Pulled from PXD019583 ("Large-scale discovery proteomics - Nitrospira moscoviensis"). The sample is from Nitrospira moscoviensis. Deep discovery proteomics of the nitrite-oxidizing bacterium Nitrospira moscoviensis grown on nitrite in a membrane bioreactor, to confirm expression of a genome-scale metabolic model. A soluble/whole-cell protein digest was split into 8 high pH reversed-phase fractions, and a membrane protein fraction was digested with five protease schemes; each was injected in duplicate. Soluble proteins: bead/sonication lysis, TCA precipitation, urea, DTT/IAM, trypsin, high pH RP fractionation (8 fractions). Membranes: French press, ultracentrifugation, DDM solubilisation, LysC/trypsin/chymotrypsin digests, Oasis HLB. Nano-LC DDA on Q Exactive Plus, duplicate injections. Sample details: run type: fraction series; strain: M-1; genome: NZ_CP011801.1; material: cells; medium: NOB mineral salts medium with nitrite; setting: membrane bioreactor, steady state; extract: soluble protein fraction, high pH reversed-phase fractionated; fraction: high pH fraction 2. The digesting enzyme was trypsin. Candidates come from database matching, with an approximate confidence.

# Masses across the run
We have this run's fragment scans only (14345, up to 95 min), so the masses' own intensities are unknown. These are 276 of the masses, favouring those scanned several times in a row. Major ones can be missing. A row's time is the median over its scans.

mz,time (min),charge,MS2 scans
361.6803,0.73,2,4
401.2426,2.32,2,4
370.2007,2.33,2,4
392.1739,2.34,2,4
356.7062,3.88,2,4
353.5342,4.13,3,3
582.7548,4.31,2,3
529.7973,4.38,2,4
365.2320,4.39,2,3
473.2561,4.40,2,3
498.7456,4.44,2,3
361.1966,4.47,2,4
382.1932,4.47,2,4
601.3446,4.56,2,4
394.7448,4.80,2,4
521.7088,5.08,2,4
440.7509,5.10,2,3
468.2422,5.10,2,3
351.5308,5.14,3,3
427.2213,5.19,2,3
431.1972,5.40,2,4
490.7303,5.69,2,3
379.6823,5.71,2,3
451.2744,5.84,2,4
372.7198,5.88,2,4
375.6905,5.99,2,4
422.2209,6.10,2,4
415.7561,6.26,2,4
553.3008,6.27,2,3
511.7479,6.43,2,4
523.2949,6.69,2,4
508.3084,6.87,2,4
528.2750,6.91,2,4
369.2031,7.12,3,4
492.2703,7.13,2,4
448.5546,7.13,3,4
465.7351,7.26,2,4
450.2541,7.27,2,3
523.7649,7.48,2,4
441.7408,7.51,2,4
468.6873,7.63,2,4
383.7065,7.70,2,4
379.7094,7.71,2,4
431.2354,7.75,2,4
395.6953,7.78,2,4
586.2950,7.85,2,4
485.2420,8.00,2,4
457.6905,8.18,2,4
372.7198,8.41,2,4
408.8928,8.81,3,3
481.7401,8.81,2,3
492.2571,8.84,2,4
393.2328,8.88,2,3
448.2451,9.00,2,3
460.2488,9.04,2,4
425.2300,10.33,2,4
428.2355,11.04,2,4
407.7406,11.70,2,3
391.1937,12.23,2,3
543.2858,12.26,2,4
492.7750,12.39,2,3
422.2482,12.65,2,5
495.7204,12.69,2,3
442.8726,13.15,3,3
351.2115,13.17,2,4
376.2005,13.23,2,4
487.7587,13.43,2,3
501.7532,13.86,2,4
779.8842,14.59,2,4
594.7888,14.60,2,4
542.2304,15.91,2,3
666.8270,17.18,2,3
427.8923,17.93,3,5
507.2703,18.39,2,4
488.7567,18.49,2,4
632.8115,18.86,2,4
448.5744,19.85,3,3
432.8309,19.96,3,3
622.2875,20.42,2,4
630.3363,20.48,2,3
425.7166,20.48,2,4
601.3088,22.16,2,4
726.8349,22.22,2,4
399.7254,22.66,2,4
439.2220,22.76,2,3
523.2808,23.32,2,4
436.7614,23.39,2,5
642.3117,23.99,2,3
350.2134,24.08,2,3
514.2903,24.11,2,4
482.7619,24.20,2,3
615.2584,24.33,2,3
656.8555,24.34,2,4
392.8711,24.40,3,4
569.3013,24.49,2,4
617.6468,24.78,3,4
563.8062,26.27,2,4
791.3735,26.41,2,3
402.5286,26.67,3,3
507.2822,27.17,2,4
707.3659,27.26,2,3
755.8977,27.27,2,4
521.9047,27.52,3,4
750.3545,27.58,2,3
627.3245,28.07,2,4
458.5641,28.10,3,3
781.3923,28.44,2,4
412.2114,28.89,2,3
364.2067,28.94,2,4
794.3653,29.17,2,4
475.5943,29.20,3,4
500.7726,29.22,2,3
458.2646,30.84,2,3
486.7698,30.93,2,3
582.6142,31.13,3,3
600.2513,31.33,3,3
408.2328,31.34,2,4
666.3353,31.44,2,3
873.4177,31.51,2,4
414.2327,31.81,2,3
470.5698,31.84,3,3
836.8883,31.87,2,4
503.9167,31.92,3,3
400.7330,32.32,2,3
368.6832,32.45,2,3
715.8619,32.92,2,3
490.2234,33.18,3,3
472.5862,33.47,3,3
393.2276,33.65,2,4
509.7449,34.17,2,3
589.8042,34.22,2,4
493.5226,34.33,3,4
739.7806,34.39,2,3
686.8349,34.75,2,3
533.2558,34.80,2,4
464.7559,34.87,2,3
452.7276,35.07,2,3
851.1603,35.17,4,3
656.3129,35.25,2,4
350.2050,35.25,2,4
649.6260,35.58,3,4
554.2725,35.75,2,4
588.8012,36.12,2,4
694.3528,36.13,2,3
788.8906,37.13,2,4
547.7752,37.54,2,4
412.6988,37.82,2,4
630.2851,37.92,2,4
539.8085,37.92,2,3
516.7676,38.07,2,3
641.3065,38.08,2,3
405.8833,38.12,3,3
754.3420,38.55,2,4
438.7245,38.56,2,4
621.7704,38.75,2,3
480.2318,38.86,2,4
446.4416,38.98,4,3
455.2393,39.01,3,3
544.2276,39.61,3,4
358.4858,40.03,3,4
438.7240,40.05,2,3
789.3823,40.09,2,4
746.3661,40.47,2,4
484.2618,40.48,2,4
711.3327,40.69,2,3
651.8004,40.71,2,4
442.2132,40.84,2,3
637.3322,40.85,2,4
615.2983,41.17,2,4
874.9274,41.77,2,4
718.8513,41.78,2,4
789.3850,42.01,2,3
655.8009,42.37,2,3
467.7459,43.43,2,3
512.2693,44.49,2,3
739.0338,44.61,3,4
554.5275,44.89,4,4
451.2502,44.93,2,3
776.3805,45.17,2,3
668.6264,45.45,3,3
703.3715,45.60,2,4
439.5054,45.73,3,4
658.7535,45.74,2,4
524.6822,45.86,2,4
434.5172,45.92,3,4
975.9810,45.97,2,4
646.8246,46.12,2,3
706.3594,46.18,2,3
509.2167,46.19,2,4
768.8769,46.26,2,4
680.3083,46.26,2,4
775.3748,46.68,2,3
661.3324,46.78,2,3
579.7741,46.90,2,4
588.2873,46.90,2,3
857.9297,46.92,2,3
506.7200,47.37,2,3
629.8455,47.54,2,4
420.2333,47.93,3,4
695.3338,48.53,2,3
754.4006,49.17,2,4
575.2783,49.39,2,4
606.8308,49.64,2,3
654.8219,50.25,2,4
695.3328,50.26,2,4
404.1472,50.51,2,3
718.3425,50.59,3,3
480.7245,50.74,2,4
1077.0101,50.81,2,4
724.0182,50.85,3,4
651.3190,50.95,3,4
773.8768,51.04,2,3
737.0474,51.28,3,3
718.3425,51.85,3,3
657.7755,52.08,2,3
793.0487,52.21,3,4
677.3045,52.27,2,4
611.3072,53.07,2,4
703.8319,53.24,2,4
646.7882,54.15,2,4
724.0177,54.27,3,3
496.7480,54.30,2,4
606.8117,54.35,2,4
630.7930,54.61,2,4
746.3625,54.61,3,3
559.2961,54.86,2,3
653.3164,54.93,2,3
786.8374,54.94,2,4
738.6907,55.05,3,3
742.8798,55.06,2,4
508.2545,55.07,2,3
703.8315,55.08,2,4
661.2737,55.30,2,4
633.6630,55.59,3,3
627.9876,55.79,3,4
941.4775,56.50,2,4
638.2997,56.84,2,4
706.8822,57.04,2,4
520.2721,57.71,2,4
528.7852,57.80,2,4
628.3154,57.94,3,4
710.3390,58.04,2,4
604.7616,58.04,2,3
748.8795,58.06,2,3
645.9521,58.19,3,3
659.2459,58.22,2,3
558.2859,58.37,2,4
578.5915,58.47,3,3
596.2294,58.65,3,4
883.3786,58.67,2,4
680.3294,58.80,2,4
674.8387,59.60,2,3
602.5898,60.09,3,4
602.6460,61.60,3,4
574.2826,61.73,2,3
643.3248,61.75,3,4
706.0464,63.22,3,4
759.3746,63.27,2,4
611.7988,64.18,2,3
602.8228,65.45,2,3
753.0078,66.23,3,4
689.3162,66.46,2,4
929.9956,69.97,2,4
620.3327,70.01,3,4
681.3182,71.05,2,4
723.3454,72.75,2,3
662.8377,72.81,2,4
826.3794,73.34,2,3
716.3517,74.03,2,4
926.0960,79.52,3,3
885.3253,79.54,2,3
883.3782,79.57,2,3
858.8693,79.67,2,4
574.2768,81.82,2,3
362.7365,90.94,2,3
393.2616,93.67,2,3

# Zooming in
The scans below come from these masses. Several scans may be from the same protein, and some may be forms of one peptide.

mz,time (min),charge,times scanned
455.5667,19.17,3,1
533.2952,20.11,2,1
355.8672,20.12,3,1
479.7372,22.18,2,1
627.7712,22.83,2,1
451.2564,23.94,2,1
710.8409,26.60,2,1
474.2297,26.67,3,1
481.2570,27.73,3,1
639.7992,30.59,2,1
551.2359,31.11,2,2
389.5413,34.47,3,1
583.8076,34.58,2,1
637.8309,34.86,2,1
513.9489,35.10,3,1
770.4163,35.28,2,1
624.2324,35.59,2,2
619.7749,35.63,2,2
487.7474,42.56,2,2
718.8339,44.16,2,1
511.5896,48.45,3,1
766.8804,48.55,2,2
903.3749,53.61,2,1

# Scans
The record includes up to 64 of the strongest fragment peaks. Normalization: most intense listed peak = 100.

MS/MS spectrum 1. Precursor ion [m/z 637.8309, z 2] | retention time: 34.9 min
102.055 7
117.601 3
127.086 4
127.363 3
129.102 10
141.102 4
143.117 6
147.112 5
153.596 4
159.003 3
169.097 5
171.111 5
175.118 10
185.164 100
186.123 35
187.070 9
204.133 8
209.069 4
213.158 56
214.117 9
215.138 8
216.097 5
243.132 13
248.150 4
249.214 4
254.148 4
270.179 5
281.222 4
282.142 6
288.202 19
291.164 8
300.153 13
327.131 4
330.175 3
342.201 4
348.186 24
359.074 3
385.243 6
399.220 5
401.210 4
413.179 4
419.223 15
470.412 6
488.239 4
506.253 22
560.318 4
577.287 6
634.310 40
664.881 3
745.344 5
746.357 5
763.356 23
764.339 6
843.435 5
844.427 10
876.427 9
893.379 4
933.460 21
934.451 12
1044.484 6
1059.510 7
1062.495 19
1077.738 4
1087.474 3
Peptide candidates:
  VLEGLEGASAGSGK - 99%
Source protein: ATP-binding protein (NITMOv2_0506, A0A0K2G8N2)
Peak identities:
ion	m/z
Imm-E	102.055
y1-H2O	129.102
int. GL-CO	143.117
y1	147.112
int. GL	171.111
a2	185.164
y2-H2O	186.123
int. EG	187.070
y2	204.133
b2	213.158
int. LE-CO	215.138
int. GAS	216.097
int. LE	243.132
int. LEG-H2O	282.142
y3	291.164
int. LEG	300.153
y4-H2O	330.175
b3	342.201
y4	348.186
b4	399.220
y5-H2O	401.210
y5	419.223
y6-H2O	488.239
y6	506.253
y7	577.287
y8	634.310
y9-H2O	745.344
y9	763.356
y10	876.427
y11	933.460
y12-H2O	1044.484
y12	1062.495

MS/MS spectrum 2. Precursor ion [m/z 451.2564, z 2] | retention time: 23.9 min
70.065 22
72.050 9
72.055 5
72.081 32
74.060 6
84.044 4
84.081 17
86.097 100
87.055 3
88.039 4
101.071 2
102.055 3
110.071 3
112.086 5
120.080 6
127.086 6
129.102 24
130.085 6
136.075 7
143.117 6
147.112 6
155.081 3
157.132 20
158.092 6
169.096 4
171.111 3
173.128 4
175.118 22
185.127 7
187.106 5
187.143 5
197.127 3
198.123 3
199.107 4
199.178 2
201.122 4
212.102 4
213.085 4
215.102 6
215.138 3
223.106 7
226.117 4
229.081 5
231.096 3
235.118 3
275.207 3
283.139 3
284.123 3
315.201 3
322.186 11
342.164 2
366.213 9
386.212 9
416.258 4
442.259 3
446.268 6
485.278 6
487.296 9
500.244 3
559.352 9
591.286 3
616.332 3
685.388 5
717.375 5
Peptide candidates:
  ALTEAGIAR - 99%
Source protein: Type-4 uracil-DNA glycosylase (NITMOv2_0646, A0A0K2G8Z1)
Peak identities:
ion	m/z
Imm-T	74.060
Imm-E-H2O	84.044
Imm-L/I	86.097
Imm-E	102.055
Imm-R-NH3	112.086
a2	157.132
y1-NH3	158.092
y1	175.118
b2	185.127
y4	416.258
y5	487.296
y6	616.332

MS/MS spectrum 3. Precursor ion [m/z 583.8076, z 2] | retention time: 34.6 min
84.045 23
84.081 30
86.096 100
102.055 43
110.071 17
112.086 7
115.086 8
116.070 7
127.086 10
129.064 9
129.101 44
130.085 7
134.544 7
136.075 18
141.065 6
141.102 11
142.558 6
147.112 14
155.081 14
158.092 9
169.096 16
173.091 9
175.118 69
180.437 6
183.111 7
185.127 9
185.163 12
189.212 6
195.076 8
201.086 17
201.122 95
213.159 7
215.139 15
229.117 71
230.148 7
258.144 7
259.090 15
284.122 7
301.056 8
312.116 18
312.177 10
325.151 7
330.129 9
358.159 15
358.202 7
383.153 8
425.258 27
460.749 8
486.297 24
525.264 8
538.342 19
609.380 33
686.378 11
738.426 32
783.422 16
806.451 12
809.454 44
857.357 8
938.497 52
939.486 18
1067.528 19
Peptide candidates:
  VEEAEALLHR - 99%
Source protein: Asparagine synthetase domain-containing protein (NITMOv2_4178, A0A0K2GHW5)
Peak identities:
ion	m/z
Imm-E-H2O	84.045
Imm-L/I	86.096
Imm-E	102.055
Imm-H	110.071
Imm-R-NH3	112.086
y1-NH3	158.092
int. EA-CO	173.091
y1	175.118
int. AL	185.127
int. EA	201.086
a2	201.122
b2	229.117
int. EE	259.090
int. EEA-H2O	312.116
y2	312.177
int. EEA	330.129
b3	358.159
y3	425.258
y8-H2O(2+)	460.749
y9-H2O(2+)	525.264
y4	538.342
y5	609.380
y6	738.426
y7	809.454
y8	938.497
y9	1067.528

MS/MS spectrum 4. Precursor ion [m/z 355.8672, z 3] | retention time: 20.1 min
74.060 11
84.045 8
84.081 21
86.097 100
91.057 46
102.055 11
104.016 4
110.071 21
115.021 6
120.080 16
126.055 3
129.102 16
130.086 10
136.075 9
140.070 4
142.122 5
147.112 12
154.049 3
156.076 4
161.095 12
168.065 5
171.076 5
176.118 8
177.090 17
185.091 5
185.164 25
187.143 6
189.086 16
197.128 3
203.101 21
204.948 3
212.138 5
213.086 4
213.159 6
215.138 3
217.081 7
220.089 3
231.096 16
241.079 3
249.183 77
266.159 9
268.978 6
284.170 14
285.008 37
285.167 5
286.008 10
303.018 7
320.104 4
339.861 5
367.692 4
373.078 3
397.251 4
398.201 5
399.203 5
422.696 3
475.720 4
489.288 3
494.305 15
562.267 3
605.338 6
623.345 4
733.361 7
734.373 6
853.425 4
Peptide candidates:
  VLTEEPLHK - 99%
Source protein: Putative Mannosyltransferase (NITMOv2_3519, A0A0K2GG51)
Peak identities:
ion	m/z
y1(2+)	74.060
Imm-E-H2O	84.045
Imm-K-NH3	84.081
Imm-L/I	86.097
Imm-E	102.055
Imm-H	110.071
y1-H2O	129.102
y1-NH3	130.086
y1	147.112
a2	185.164
b2	213.159
y2-H2O	266.159
y2	284.170
y6-H2O(2+)	367.692
y3	397.251
y4	494.305
y5-H2O	605.338
y5	623.345
y6-H2O	734.373
y7	853.425

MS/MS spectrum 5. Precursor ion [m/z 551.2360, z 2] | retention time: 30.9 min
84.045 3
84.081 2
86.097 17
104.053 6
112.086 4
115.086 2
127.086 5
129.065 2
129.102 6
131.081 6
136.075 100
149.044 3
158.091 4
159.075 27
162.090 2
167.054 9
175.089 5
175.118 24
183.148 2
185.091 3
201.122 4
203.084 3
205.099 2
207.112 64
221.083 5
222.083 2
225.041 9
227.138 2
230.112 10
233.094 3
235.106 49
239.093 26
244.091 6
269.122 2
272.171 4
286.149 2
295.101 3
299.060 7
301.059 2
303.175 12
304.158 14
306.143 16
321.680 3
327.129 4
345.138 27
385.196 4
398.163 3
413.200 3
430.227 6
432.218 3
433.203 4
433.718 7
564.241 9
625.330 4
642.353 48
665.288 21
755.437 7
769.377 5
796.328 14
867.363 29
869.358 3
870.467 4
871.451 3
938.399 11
Peptide candidates:
  YAAMTMEER - 99%
Source protein: Uncharacterized protein (NITMOv2_0925, A0A0K2G915)
Peak identities:
ion	m/z
Imm-E-H2O	84.045
Imm-M	104.053
Imm-R-NH3	112.086
Imm-Y	136.075
y1-NH3	158.091
int. AM-CO	175.089
y1	175.118
int. AM	203.084
int. MT-CO	205.099
a2	207.112
int. MT	233.094
b2	235.106
y2-H2O	286.149
y2	304.158
b3	306.143
y3	433.203
y4	564.241
y5	665.288
y6	796.328
y7	867.363
y8	938.399
Probably co-isolated: TGADIPIEQR (2+, m/z 550.29): b2 159.075, b3 230.112, y2 303.175, b4 345.138, y3 432.218, y5 642.353, y6 755.437, y7 870.467

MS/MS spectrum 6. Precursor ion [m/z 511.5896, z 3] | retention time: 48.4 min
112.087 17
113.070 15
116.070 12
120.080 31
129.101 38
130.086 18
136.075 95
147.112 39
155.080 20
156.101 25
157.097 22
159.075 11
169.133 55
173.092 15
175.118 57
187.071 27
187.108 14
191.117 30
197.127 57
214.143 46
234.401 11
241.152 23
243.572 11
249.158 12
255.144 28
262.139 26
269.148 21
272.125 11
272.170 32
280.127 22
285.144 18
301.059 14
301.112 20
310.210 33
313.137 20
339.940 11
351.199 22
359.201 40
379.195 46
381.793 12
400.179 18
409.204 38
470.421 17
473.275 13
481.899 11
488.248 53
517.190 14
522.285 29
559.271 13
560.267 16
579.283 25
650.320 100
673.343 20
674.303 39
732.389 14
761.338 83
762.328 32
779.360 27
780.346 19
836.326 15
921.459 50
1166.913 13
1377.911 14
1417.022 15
Peptide candidates:
  EAPVLYVSGEESPR - 99%
Source protein: DNA repair protein RadA (radA, A0A0K2GBC9)
Peak identities:
ion	m/z
Imm-R-NH3	112.087
Imm-Y	136.075
a2	173.092
y1	175.118
y2-NH3	255.144
y2	272.170
b3-H2O	280.127
int. PVL	310.210
y3	359.201
b4-H2O	379.195
int. PVLY	473.275
y4	488.248
y10-NH3(2+)	560.267
b6	673.343
y6	674.303
y7	761.338
Probably co-isolated: VGDQVLFDK (2+, m/z 510.77): y1 147.112, b2 157.097, y2 262.139, b4 400.179, y3 409.204, y4 522.285, y8 921.459

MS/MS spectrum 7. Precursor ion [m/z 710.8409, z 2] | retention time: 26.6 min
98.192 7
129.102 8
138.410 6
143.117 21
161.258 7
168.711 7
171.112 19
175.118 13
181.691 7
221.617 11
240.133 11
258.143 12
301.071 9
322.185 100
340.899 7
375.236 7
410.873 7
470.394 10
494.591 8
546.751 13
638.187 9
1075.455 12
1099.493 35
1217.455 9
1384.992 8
Peptide candidates:
  AVSAPGESERDFR - 90%
Source protein: ATP-binding protein (NITMOv2_0506, A0A0K2G8N2)
Peak identities:
ion	m/z
a2	143.117
b2	171.112
y1	175.118
b3-H2O	240.133
b3	258.143
y2	322.185
y9(2+)	546.751
b11	1099.493

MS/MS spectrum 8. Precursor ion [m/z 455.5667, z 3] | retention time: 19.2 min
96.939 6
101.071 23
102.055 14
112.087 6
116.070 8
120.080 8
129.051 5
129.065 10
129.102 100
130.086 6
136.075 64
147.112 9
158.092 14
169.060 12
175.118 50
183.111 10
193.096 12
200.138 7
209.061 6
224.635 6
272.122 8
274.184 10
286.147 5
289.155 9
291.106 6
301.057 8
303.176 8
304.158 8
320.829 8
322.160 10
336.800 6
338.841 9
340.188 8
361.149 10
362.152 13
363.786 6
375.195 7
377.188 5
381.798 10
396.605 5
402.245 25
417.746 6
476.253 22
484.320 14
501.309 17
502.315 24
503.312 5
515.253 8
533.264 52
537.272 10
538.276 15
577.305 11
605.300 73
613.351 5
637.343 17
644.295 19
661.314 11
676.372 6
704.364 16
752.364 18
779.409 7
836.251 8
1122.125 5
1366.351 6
Peptide candidates:
  GRYVEVQGTAER - 99%
Source protein: Ribonuclease PH (rph, A0A0K2GCU8)
Peak identities:
ion	m/z
Imm-Q	101.071
Imm-E	102.055
Imm-R-NH3	112.087
Imm-Y	136.075
y1-NH3	158.092
y1	175.118
y2-H2O	286.147
y2	304.158
y6-H2O(2+)	322.160
y3	375.195
b3	377.188
b4	476.253
y5-H2O	515.253
y5	533.264
a5	577.305
b5	605.300
y6-NH3	644.295
y6	661.314
a6	676.372
b6	704.364

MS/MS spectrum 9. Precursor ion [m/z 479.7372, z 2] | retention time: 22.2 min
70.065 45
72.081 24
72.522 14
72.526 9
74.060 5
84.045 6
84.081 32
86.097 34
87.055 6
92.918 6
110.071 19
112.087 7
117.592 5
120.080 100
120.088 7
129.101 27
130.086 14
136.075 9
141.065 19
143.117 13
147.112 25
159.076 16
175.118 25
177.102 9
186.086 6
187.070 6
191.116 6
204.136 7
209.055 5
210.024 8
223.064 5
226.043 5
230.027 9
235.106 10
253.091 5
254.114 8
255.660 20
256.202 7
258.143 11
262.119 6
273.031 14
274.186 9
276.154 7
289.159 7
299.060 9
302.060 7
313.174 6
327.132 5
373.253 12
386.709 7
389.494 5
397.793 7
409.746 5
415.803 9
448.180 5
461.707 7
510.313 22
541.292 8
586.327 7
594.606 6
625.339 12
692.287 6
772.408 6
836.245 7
Peptide candidates:
  ADFDHVVR - 99%
Source protein: Putative ATP-dependent DNA helicase Lhr (NITMOv2_1042, A0A0K2G950)
Peak identities:
ion	m/z
Imm-V	72.081
Imm-H	110.071
Imm-R-NH3	112.087
Imm-F	120.080
a2	159.076
y1	175.118
b2	187.070
y4(2+)	255.660
y2	274.186
y5(2+)	313.174
y3	373.253
y6(2+)	386.709
y4	510.313
y5	625.339
y6	772.408

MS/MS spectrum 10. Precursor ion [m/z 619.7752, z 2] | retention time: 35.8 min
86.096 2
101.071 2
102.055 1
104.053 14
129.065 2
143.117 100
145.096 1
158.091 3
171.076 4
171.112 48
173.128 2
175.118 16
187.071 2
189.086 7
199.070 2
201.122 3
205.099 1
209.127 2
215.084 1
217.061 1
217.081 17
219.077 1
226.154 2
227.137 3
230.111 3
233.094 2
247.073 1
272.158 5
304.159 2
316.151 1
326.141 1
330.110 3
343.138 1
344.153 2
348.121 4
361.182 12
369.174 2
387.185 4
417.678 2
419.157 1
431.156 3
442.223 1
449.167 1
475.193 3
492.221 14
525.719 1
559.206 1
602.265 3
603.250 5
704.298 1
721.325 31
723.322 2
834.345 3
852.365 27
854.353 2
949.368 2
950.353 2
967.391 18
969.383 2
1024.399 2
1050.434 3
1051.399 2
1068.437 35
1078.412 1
Peptide candidates:
  AVTDMTQMGER - 99%
Source protein: Ribonuclease PH (rph, A0A0K2GCU8)
Peak identities:
ion	m/z
Imm-Q	101.071
Imm-E	102.055
Imm-M	104.053
a2	143.117
y1-NH3	158.091
b2	171.112
int. VT-CO	173.128
y1	175.118
int. GE	187.071
int. TD-CO	189.086
int. TD-H2O	199.070
int. VT	201.122
int. MT-CO	205.099
int. MT-H2O	215.084
int. TD	217.081
int. DM-CO	219.077
int. TQ	230.111
int. MT	233.094
int. DM	247.073
b3	272.158
y2	304.159
int. VTD	316.151
int. TDM-H2O	330.110
y3-NH3	344.153
int. TDM	348.121
y3	361.182
b4-H2O	369.174
b4	387.185
y7-H2O(2+)	417.678
int. TDMT	449.167
y4-NH3	475.193
y4	492.221
y9-H2O(2+)	525.719
y5-H2O	602.265
y5-NH3	603.250
y6-NH3	704.298
y6	721.325
y7	852.365
y8	967.391
y9-H2O	1050.434
y9	1068.437

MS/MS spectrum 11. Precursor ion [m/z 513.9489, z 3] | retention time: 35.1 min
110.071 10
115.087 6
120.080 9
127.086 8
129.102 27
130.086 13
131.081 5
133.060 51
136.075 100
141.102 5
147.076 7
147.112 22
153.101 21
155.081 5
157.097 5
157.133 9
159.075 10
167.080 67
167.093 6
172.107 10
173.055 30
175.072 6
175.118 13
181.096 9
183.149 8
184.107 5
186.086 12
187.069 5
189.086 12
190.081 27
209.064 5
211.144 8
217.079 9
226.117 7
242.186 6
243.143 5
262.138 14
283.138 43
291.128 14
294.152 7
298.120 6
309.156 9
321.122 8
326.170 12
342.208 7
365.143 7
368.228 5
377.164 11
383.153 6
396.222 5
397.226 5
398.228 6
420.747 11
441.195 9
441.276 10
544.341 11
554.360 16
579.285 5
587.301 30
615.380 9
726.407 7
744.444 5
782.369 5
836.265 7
Peptide candidates:
  NKVVLVNGEPLDDK - 99%
Source protein: Signal peptidase I (lepB, A0A0K2GFH6)
Peak identities:
ion	m/z
y1-H2O	129.102
y1-NH3	130.086
y1	147.112
y3(2+)	189.086
b2-NH3	226.117
b2	243.143
y2	262.138
y5(2+)	294.152
b3	342.208
y3	377.164
b4	441.276
b5	554.360
y5	587.301

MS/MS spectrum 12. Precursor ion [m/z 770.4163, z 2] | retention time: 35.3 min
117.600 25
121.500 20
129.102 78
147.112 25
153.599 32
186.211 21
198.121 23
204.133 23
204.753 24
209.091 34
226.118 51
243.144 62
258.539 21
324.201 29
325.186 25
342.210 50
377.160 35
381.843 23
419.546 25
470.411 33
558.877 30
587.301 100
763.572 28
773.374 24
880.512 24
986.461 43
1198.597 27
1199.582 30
The same neutral mass as scan 11, at another charge and at about the same time. The peaks in common include that scan's b2, b3, y1, y3 and y5.
Peptide candidates:
  NKVVLVNGEPLDDK - 99%
Source protein: Signal peptidase I (lepB, A0A0K2GFH6)
Peak identities:
ion	m/z
y1-H2O	129.102
y1	147.112
b2-NH3	226.118
b2	243.144
b3-H2O	324.201
b3-NH3	325.186
b3	342.210
y3	377.160
y5	587.301
y7	773.374
y9	986.461

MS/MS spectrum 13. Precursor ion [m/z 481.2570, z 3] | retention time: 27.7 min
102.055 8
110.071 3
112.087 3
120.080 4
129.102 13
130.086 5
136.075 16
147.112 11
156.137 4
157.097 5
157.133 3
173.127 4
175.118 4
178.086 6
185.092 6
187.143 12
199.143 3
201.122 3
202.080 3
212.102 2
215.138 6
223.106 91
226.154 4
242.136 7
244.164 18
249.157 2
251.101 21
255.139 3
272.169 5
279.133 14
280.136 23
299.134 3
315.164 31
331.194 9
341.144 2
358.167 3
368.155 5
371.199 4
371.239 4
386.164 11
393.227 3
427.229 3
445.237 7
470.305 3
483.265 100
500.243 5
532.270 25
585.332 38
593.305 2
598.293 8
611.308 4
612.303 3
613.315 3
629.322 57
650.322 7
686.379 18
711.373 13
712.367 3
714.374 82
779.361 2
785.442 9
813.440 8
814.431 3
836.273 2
Peptide candidates:
  TIRVDEVPSNSPK - 99%
Source protein: Uncharacterized protein (NITMOv2_0925, A0A0K2G915)
Peak identities:
ion	m/z
Imm-E	102.055
Imm-R-NH3	112.087
y1-H2O	129.102
y1-NH3	130.086
y1	147.112
y3-H2O(2+)	157.097
int. PS	185.092
a2	187.143
int. SN	202.080
b2	215.138
y2-H2O	226.154
y2	244.164
int. PSN	299.134
y6(2+)	315.164
y3	331.194
int. RVD	371.199
b3	371.239
int. PSNS	386.164
y4-H2O	427.229
y4	445.237
b4	470.305
int. RVDE	500.243
y5	532.270
b5	585.332
y6-H2O	611.308
y6	629.322
a6	686.379
b6	714.374
a7	785.442
b7	813.440

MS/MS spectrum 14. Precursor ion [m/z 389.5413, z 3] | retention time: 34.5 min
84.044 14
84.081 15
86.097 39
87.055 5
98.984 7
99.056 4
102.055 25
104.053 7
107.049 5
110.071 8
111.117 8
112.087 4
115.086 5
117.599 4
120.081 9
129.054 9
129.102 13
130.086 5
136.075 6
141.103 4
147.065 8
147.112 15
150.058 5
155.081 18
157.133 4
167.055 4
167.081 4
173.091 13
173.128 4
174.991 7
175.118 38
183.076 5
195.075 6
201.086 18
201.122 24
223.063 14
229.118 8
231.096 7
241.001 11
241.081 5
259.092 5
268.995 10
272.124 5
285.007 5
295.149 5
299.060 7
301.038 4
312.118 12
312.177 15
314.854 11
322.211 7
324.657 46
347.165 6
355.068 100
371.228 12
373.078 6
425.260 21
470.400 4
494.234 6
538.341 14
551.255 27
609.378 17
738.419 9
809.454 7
The same neutral mass as scan 3, in a different charge state and at about the same time. The peaks in common include that scan's b2, y1, y2, y3, y4, y5, y6 and y7.
Peptide candidates:
  VEEAEALLHR - 99%
Source protein: Asparagine synthetase domain-containing protein (NITMOv2_4178, A0A0K2GHW5)
Peak identities:
ion	m/z
Imm-E-H2O	84.044
Imm-L/I	86.097
Imm-E	102.055
Imm-H	110.071
Imm-R-NH3	112.087
y1	175.118
a2	201.122
b2	229.118
int. AEA	272.124
y2-NH3	295.149
y2	312.177
y3	425.260
y4	538.341
y5	609.378
y6	738.419
y7	809.454

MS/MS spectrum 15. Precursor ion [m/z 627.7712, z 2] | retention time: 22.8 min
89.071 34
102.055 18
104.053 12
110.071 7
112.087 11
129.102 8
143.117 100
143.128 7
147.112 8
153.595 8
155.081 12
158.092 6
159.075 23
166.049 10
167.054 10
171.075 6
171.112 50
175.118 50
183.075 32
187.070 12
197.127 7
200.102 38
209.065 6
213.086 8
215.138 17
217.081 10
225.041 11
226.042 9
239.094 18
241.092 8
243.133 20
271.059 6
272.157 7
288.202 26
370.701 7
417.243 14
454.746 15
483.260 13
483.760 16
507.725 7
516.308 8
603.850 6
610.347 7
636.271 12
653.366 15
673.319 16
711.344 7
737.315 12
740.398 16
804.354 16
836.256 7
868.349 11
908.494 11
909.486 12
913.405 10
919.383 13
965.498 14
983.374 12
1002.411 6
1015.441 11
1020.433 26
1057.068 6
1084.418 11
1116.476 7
Compared with scan 10, the neutral mass is about 15.99 Da heavier. Recurring here: that scan's b2, b3 and y1. Shifted by that mass: that scan's y6 to 737.315, y7 to 868.349, y8 to 983.374, y9 to 1084.418.
Peptide candidates:
  AVTDMTQM[+15.9949]GER - 99%
Source protein: Ribonuclease PH (rph, A0A0K2GCU8)
Peak identities:
ion	m/z
Imm-E	102.055
Imm-M	104.053
Imm-R-NH3	112.087
a2	143.117
y1-NH3	158.092
b2	171.112
y1	175.118
b3	272.157
y5	636.271
y6-CH4SO	673.319
y6	737.315
y7-CH4SO	804.354
y7	868.349
y8-CH4SO	919.383
y8	983.374
y9-CH4SO	1020.433
y9	1084.418
Probably co-isolated: TGEGPASHVLER (2+, m/z 626.81): b2 159.075, y3 417.243, y4 516.308, y5 653.366, y6 740.398, y9 965.498

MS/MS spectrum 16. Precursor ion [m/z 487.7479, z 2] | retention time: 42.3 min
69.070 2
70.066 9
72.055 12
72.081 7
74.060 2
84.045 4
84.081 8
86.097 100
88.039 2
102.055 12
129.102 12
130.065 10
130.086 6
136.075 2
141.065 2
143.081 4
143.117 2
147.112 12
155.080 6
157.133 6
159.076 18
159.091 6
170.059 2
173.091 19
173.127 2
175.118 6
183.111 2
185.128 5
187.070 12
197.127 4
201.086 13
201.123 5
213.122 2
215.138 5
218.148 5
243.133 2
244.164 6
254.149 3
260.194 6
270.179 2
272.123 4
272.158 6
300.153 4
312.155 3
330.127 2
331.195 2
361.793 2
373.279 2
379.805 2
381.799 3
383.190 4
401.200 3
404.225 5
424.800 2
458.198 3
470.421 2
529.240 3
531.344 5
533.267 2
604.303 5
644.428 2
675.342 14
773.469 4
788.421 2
Peptide candidates:
  DAIAAEWAK - 99%
Source protein: Uncharacterized protein (NITMOv2_0925, A0A0K2G915)
Peak identities:
ion	m/z
Imm-E-H2O	84.045
Imm-K-NH3	84.081
Imm-L/I	86.097
a1	88.039
Imm-E	102.055
y1-H2O	129.102
y1-NH3	130.086
int. AA	143.081
y1	147.112
int. AI-CO	157.133
a2	159.076
Imm-W	159.091
int. AI	185.128
b2	187.070
y2-NH3	201.123
y2	218.148
int. AAE	272.123
a3	272.158
b3	300.153
y3	404.225
int. AAEW	458.198
y4	533.267
y5	604.303
y6	675.342
y7	788.421
Probably co-isolated: AEEISAIIK (2+, m/z 487.28): b2 201.086, y2 260.194, b3 330.127, y3 373.279, y5 531.344, y6 644.428, y7 773.469

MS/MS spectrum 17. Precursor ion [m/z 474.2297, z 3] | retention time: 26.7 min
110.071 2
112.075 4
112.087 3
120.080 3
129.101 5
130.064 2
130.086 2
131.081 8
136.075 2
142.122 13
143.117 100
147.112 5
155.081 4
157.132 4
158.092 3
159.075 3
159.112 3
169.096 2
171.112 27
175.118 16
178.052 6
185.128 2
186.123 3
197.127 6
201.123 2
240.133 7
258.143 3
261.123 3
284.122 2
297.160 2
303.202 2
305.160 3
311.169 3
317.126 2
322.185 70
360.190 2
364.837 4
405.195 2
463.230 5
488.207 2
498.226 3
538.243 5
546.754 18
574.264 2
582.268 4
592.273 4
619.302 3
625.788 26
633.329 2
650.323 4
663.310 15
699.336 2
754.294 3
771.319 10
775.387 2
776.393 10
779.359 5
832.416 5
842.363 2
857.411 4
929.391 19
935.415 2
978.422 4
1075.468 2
The same neutral mass as scan 7, in a different charge state and at about the same time. The peaks in common include that scan's b2, b3, y1, y2 and y9(2+).
Peptide candidates:
  AVSAPGESERDFR - 99%
Source protein: ATP-binding protein (NITMOv2_0506, A0A0K2G8N2)
Peak identities:
ion	m/z
Imm-R-NH3	112.087
Imm-F	120.080
int. SA-CO	131.081
a2	143.117
int. PG	155.081
y1-NH3	158.092
int. SA	159.075
int. AP	169.096
b2	171.112
y1	175.118
b3-H2O	240.133
b3	258.143
int. PGE	284.122
y4(2+)	297.160
y2-NH3	305.160
b4-H2O	311.169
y2	322.185
y6(2+)	405.195
int. SERD	488.207
y8(2+)	498.226
y9-NH3(2+)	538.243
y9(2+)	546.754
y10(2+)	582.268
y11(2+)	625.788
y8-NH3	978.422
y9-NH3	1075.468

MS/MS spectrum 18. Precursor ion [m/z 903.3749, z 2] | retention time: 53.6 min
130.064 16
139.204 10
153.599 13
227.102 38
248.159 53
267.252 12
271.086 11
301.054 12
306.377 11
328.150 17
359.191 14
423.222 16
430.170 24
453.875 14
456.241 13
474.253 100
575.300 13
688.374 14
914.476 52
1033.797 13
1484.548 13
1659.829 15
Peptide candidates: no peptide assigned

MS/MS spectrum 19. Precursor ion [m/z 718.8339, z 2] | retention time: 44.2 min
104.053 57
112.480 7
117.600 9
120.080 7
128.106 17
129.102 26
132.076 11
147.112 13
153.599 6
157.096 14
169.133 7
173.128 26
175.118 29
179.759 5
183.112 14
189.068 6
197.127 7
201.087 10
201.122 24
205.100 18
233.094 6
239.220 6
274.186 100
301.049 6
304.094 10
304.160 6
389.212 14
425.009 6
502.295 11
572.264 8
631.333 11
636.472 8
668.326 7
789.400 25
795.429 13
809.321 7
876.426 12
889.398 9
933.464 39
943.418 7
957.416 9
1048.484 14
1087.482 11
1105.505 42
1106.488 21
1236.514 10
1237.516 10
Peptide candidates:
  VTMGDGSGTELDVR - 99%
Source protein: Uncharacterized protein (NITMOv2_1258, A0A0K2G9P0)
Peak identities:
ion	m/z
Imm-M	104.053
a2	173.128
y1	175.118
b2-H2O	183.112
int. MG	189.068
b2	201.122
int. TM-CO	205.100
int. TM	233.094
y2	274.186
int. MGD	304.094
y3	389.212
y4	502.295
y5	631.333
y7	789.400
y9	933.464
y10	1048.484
y11	1105.505

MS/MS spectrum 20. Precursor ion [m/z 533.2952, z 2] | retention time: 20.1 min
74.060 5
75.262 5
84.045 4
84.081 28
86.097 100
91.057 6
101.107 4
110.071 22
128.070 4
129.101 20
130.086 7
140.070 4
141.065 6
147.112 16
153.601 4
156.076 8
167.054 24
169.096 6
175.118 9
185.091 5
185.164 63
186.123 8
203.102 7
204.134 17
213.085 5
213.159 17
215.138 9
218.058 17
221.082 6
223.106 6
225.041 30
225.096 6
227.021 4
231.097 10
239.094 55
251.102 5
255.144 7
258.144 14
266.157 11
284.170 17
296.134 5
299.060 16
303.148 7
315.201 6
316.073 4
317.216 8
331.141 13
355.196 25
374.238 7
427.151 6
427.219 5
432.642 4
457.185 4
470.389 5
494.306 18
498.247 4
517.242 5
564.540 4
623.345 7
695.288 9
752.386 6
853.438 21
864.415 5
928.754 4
The same neutral mass as scan 4, in a different charge state and at about the same time. Recurring here: scan 4's b2, y1, y2, y4, y5 and y7.
Peptide candidates:
  VLTEEPLHK - 90%
Source protein: Putative Mannosyltransferase (NITMOv2_3519, A0A0K2GG51)
Peak identities:
ion	m/z
Imm-T	74.060
Imm-E-H2O	84.045
Imm-K-NH3	84.081
Imm-L/I	86.097
Imm-K	101.107
Imm-H	110.071
y1-H2O	129.101
y1-NH3	130.086
y1	147.112
a2	185.164
b2	213.159
y2-H2O	266.157
y2	284.170
y7(2+)	427.219
y4	494.306
y5	623.345
y6	752.386
y7	853.438

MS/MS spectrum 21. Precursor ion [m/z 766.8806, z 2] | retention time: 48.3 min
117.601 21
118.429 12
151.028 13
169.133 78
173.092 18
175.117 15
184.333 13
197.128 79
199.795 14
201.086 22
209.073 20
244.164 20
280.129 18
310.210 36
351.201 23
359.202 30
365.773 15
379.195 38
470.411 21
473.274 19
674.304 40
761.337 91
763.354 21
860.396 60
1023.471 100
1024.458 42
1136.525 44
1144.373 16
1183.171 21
Same neutral mass as scan 6, at another charge and at about the same time. The peaks in common include that scan's y1, y3, y6 and y7.
Peptide candidates:
  EAPVLYVSGEESPR - 99%
Source protein: DNA repair protein RadA (radA, A0A0K2GBC9)
Peak identities:
ion	m/z
int. PV-CO	169.133
a2	173.092
y1	175.117
int. PV	197.128
b2	201.086
b3-H2O	280.129
int. PVL	310.210
y3	359.202
b4-H2O	379.195
int. PVLY	473.274
y6	674.304
y7	761.337
y8	860.396
y9	1023.471

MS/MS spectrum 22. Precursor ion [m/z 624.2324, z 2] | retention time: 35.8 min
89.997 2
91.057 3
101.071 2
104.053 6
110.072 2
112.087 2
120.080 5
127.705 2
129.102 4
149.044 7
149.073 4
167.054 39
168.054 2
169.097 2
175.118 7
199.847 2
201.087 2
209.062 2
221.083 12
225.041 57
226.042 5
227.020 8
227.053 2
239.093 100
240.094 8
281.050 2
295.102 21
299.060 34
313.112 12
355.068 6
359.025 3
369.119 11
Peptide candidates: no confident match

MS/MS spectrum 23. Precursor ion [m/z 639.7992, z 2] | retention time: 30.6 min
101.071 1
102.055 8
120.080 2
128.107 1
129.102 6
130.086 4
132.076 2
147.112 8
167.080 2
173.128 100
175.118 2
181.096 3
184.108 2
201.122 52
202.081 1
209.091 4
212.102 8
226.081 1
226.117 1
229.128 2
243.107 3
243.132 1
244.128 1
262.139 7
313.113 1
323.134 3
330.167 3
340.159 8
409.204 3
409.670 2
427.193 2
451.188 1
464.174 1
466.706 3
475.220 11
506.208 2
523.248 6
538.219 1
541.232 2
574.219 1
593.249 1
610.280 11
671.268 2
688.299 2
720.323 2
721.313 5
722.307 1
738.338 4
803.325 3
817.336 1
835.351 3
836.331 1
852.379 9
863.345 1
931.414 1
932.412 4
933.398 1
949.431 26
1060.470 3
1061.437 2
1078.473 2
Peptide candidates:
  SLEPNQSNFDK - 99%
Source protein: Signal peptidase I (lepB, A0A0K2GFH6)
Peak identities:
ion	m/z
Imm-Q	101.071
Imm-E	102.055
Imm-F	120.080
y1-H2O	129.102
y1-NH3	130.086
y1	147.112
a2	173.128
int. PN-CO	184.108
b2	201.122
int. SN	202.081
int. PN	212.102
int. NQ	243.107
int. LE	243.132
y2-H2O	244.128
y2	262.139
b3	330.167
int. PNQ	340.159
y3	409.204
int. PNQS	427.193
int. SNFD	464.174
y8-NH3(2+)	466.706
y8(2+)	475.220
y4	523.248
int. PNQSN	541.232
y5-NH3	593.249
y5	610.280
int. PNQSNF	688.299
y6-H2O	720.323
y6-NH3	721.313
y6	738.338
y7-NH3	835.351
y7	852.379
y8-H2O	931.414
y8-NH3	932.412
y8	949.431
y9-H2O	1060.470
y9	1078.473

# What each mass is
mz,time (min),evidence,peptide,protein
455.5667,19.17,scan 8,GRYVEVQGTAER,rph
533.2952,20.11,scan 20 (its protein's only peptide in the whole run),VLTEEPLHK,Putative Mannosyltransferase (A0A0K2GG51) (rests on one peptide)
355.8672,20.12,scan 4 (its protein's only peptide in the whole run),VLTEEPLHK,Putative Mannosyltransferase (A0A0K2GG51) (rests on one peptide)
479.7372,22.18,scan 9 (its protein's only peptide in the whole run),ADFDHVVR,Putative ATP-dependent DNA helicase Lhr (A0A0K2G950) (rests on one peptide)
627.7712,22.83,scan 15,AVTDMTQM[+15.9949]GER,rph
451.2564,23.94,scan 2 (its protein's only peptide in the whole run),ALTEAGIAR,Type-4 uracil-DNA glycosylase (A0A0K2G8Z1) (rests on one peptide)
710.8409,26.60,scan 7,AVSAPGESERDFR,ATP-binding protein (A0A0K2G8N2)
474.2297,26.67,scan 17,AVSAPGESERDFR,ATP-binding protein (A0A0K2G8N2)
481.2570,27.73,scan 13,TIRVDEVPSNSPK,Uncharacterized protein (A0A0K2G915)
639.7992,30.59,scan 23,SLEPNQSNFDK,lepB
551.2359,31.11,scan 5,YAAMTMEER,Uncharacterized protein (A0A0K2G915)
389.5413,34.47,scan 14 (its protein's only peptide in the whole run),VEEAEALLHR,Asparagine synthetase domain-containing protein (A0A0K2GHW5) (rests on one peptide)
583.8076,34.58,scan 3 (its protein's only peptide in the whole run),VEEAEALLHR,Asparagine synthetase domain-containing protein (A0A0K2GHW5) (rests on one peptide)
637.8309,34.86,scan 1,VLEGLEGASAGSGK,ATP-binding protein (A0A0K2G8N2)
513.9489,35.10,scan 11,NKVVLVNGEPLDDK,lepB
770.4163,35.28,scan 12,NKVVLVNGEPLDDK,lepB
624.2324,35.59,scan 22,unknown,-
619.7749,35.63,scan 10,AVTDMTQMGER,rph
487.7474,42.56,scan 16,DAIAAEWAK,Uncharacterized protein (A0A0K2G915)
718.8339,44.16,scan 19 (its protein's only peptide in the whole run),VTMGDGSGTELDVR,Uncharacterized protein (A0A0K2G9P0) (rests on one peptide)
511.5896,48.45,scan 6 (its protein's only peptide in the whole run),EAPVLYVSGEESPR,radA (rests on one peptide)
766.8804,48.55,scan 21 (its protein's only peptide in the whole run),EAPVLYVSGEESPR,radA (rests on one peptide)
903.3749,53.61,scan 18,unknown,-

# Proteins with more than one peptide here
- Scans 1, 7 and 17: 2 peptides of ATP-binding protein (NITMOv2_0506, A0A0K2G8N2). These scans cover residues 416-429 and 647-659 of its 832 residues.
- Scans 5, 13 and 16: 3 peptides of Uncharacterized protein (NITMOv2_0925, A0A0K2G915). These scans cover residues 47-77 of its 78 residues.
- Scans 8, 10 and 15: 2 peptides of Ribonuclease PH (rph, A0A0K2GCU8). These scans cover residues 107-117 and 202-213 of its 247 residues.
- Scans 11, 12 and 23: 2 peptides of Signal peptidase I (lepB, A0A0K2GFH6). These scans cover residues 2-12 and 154-167 of its 253 residues.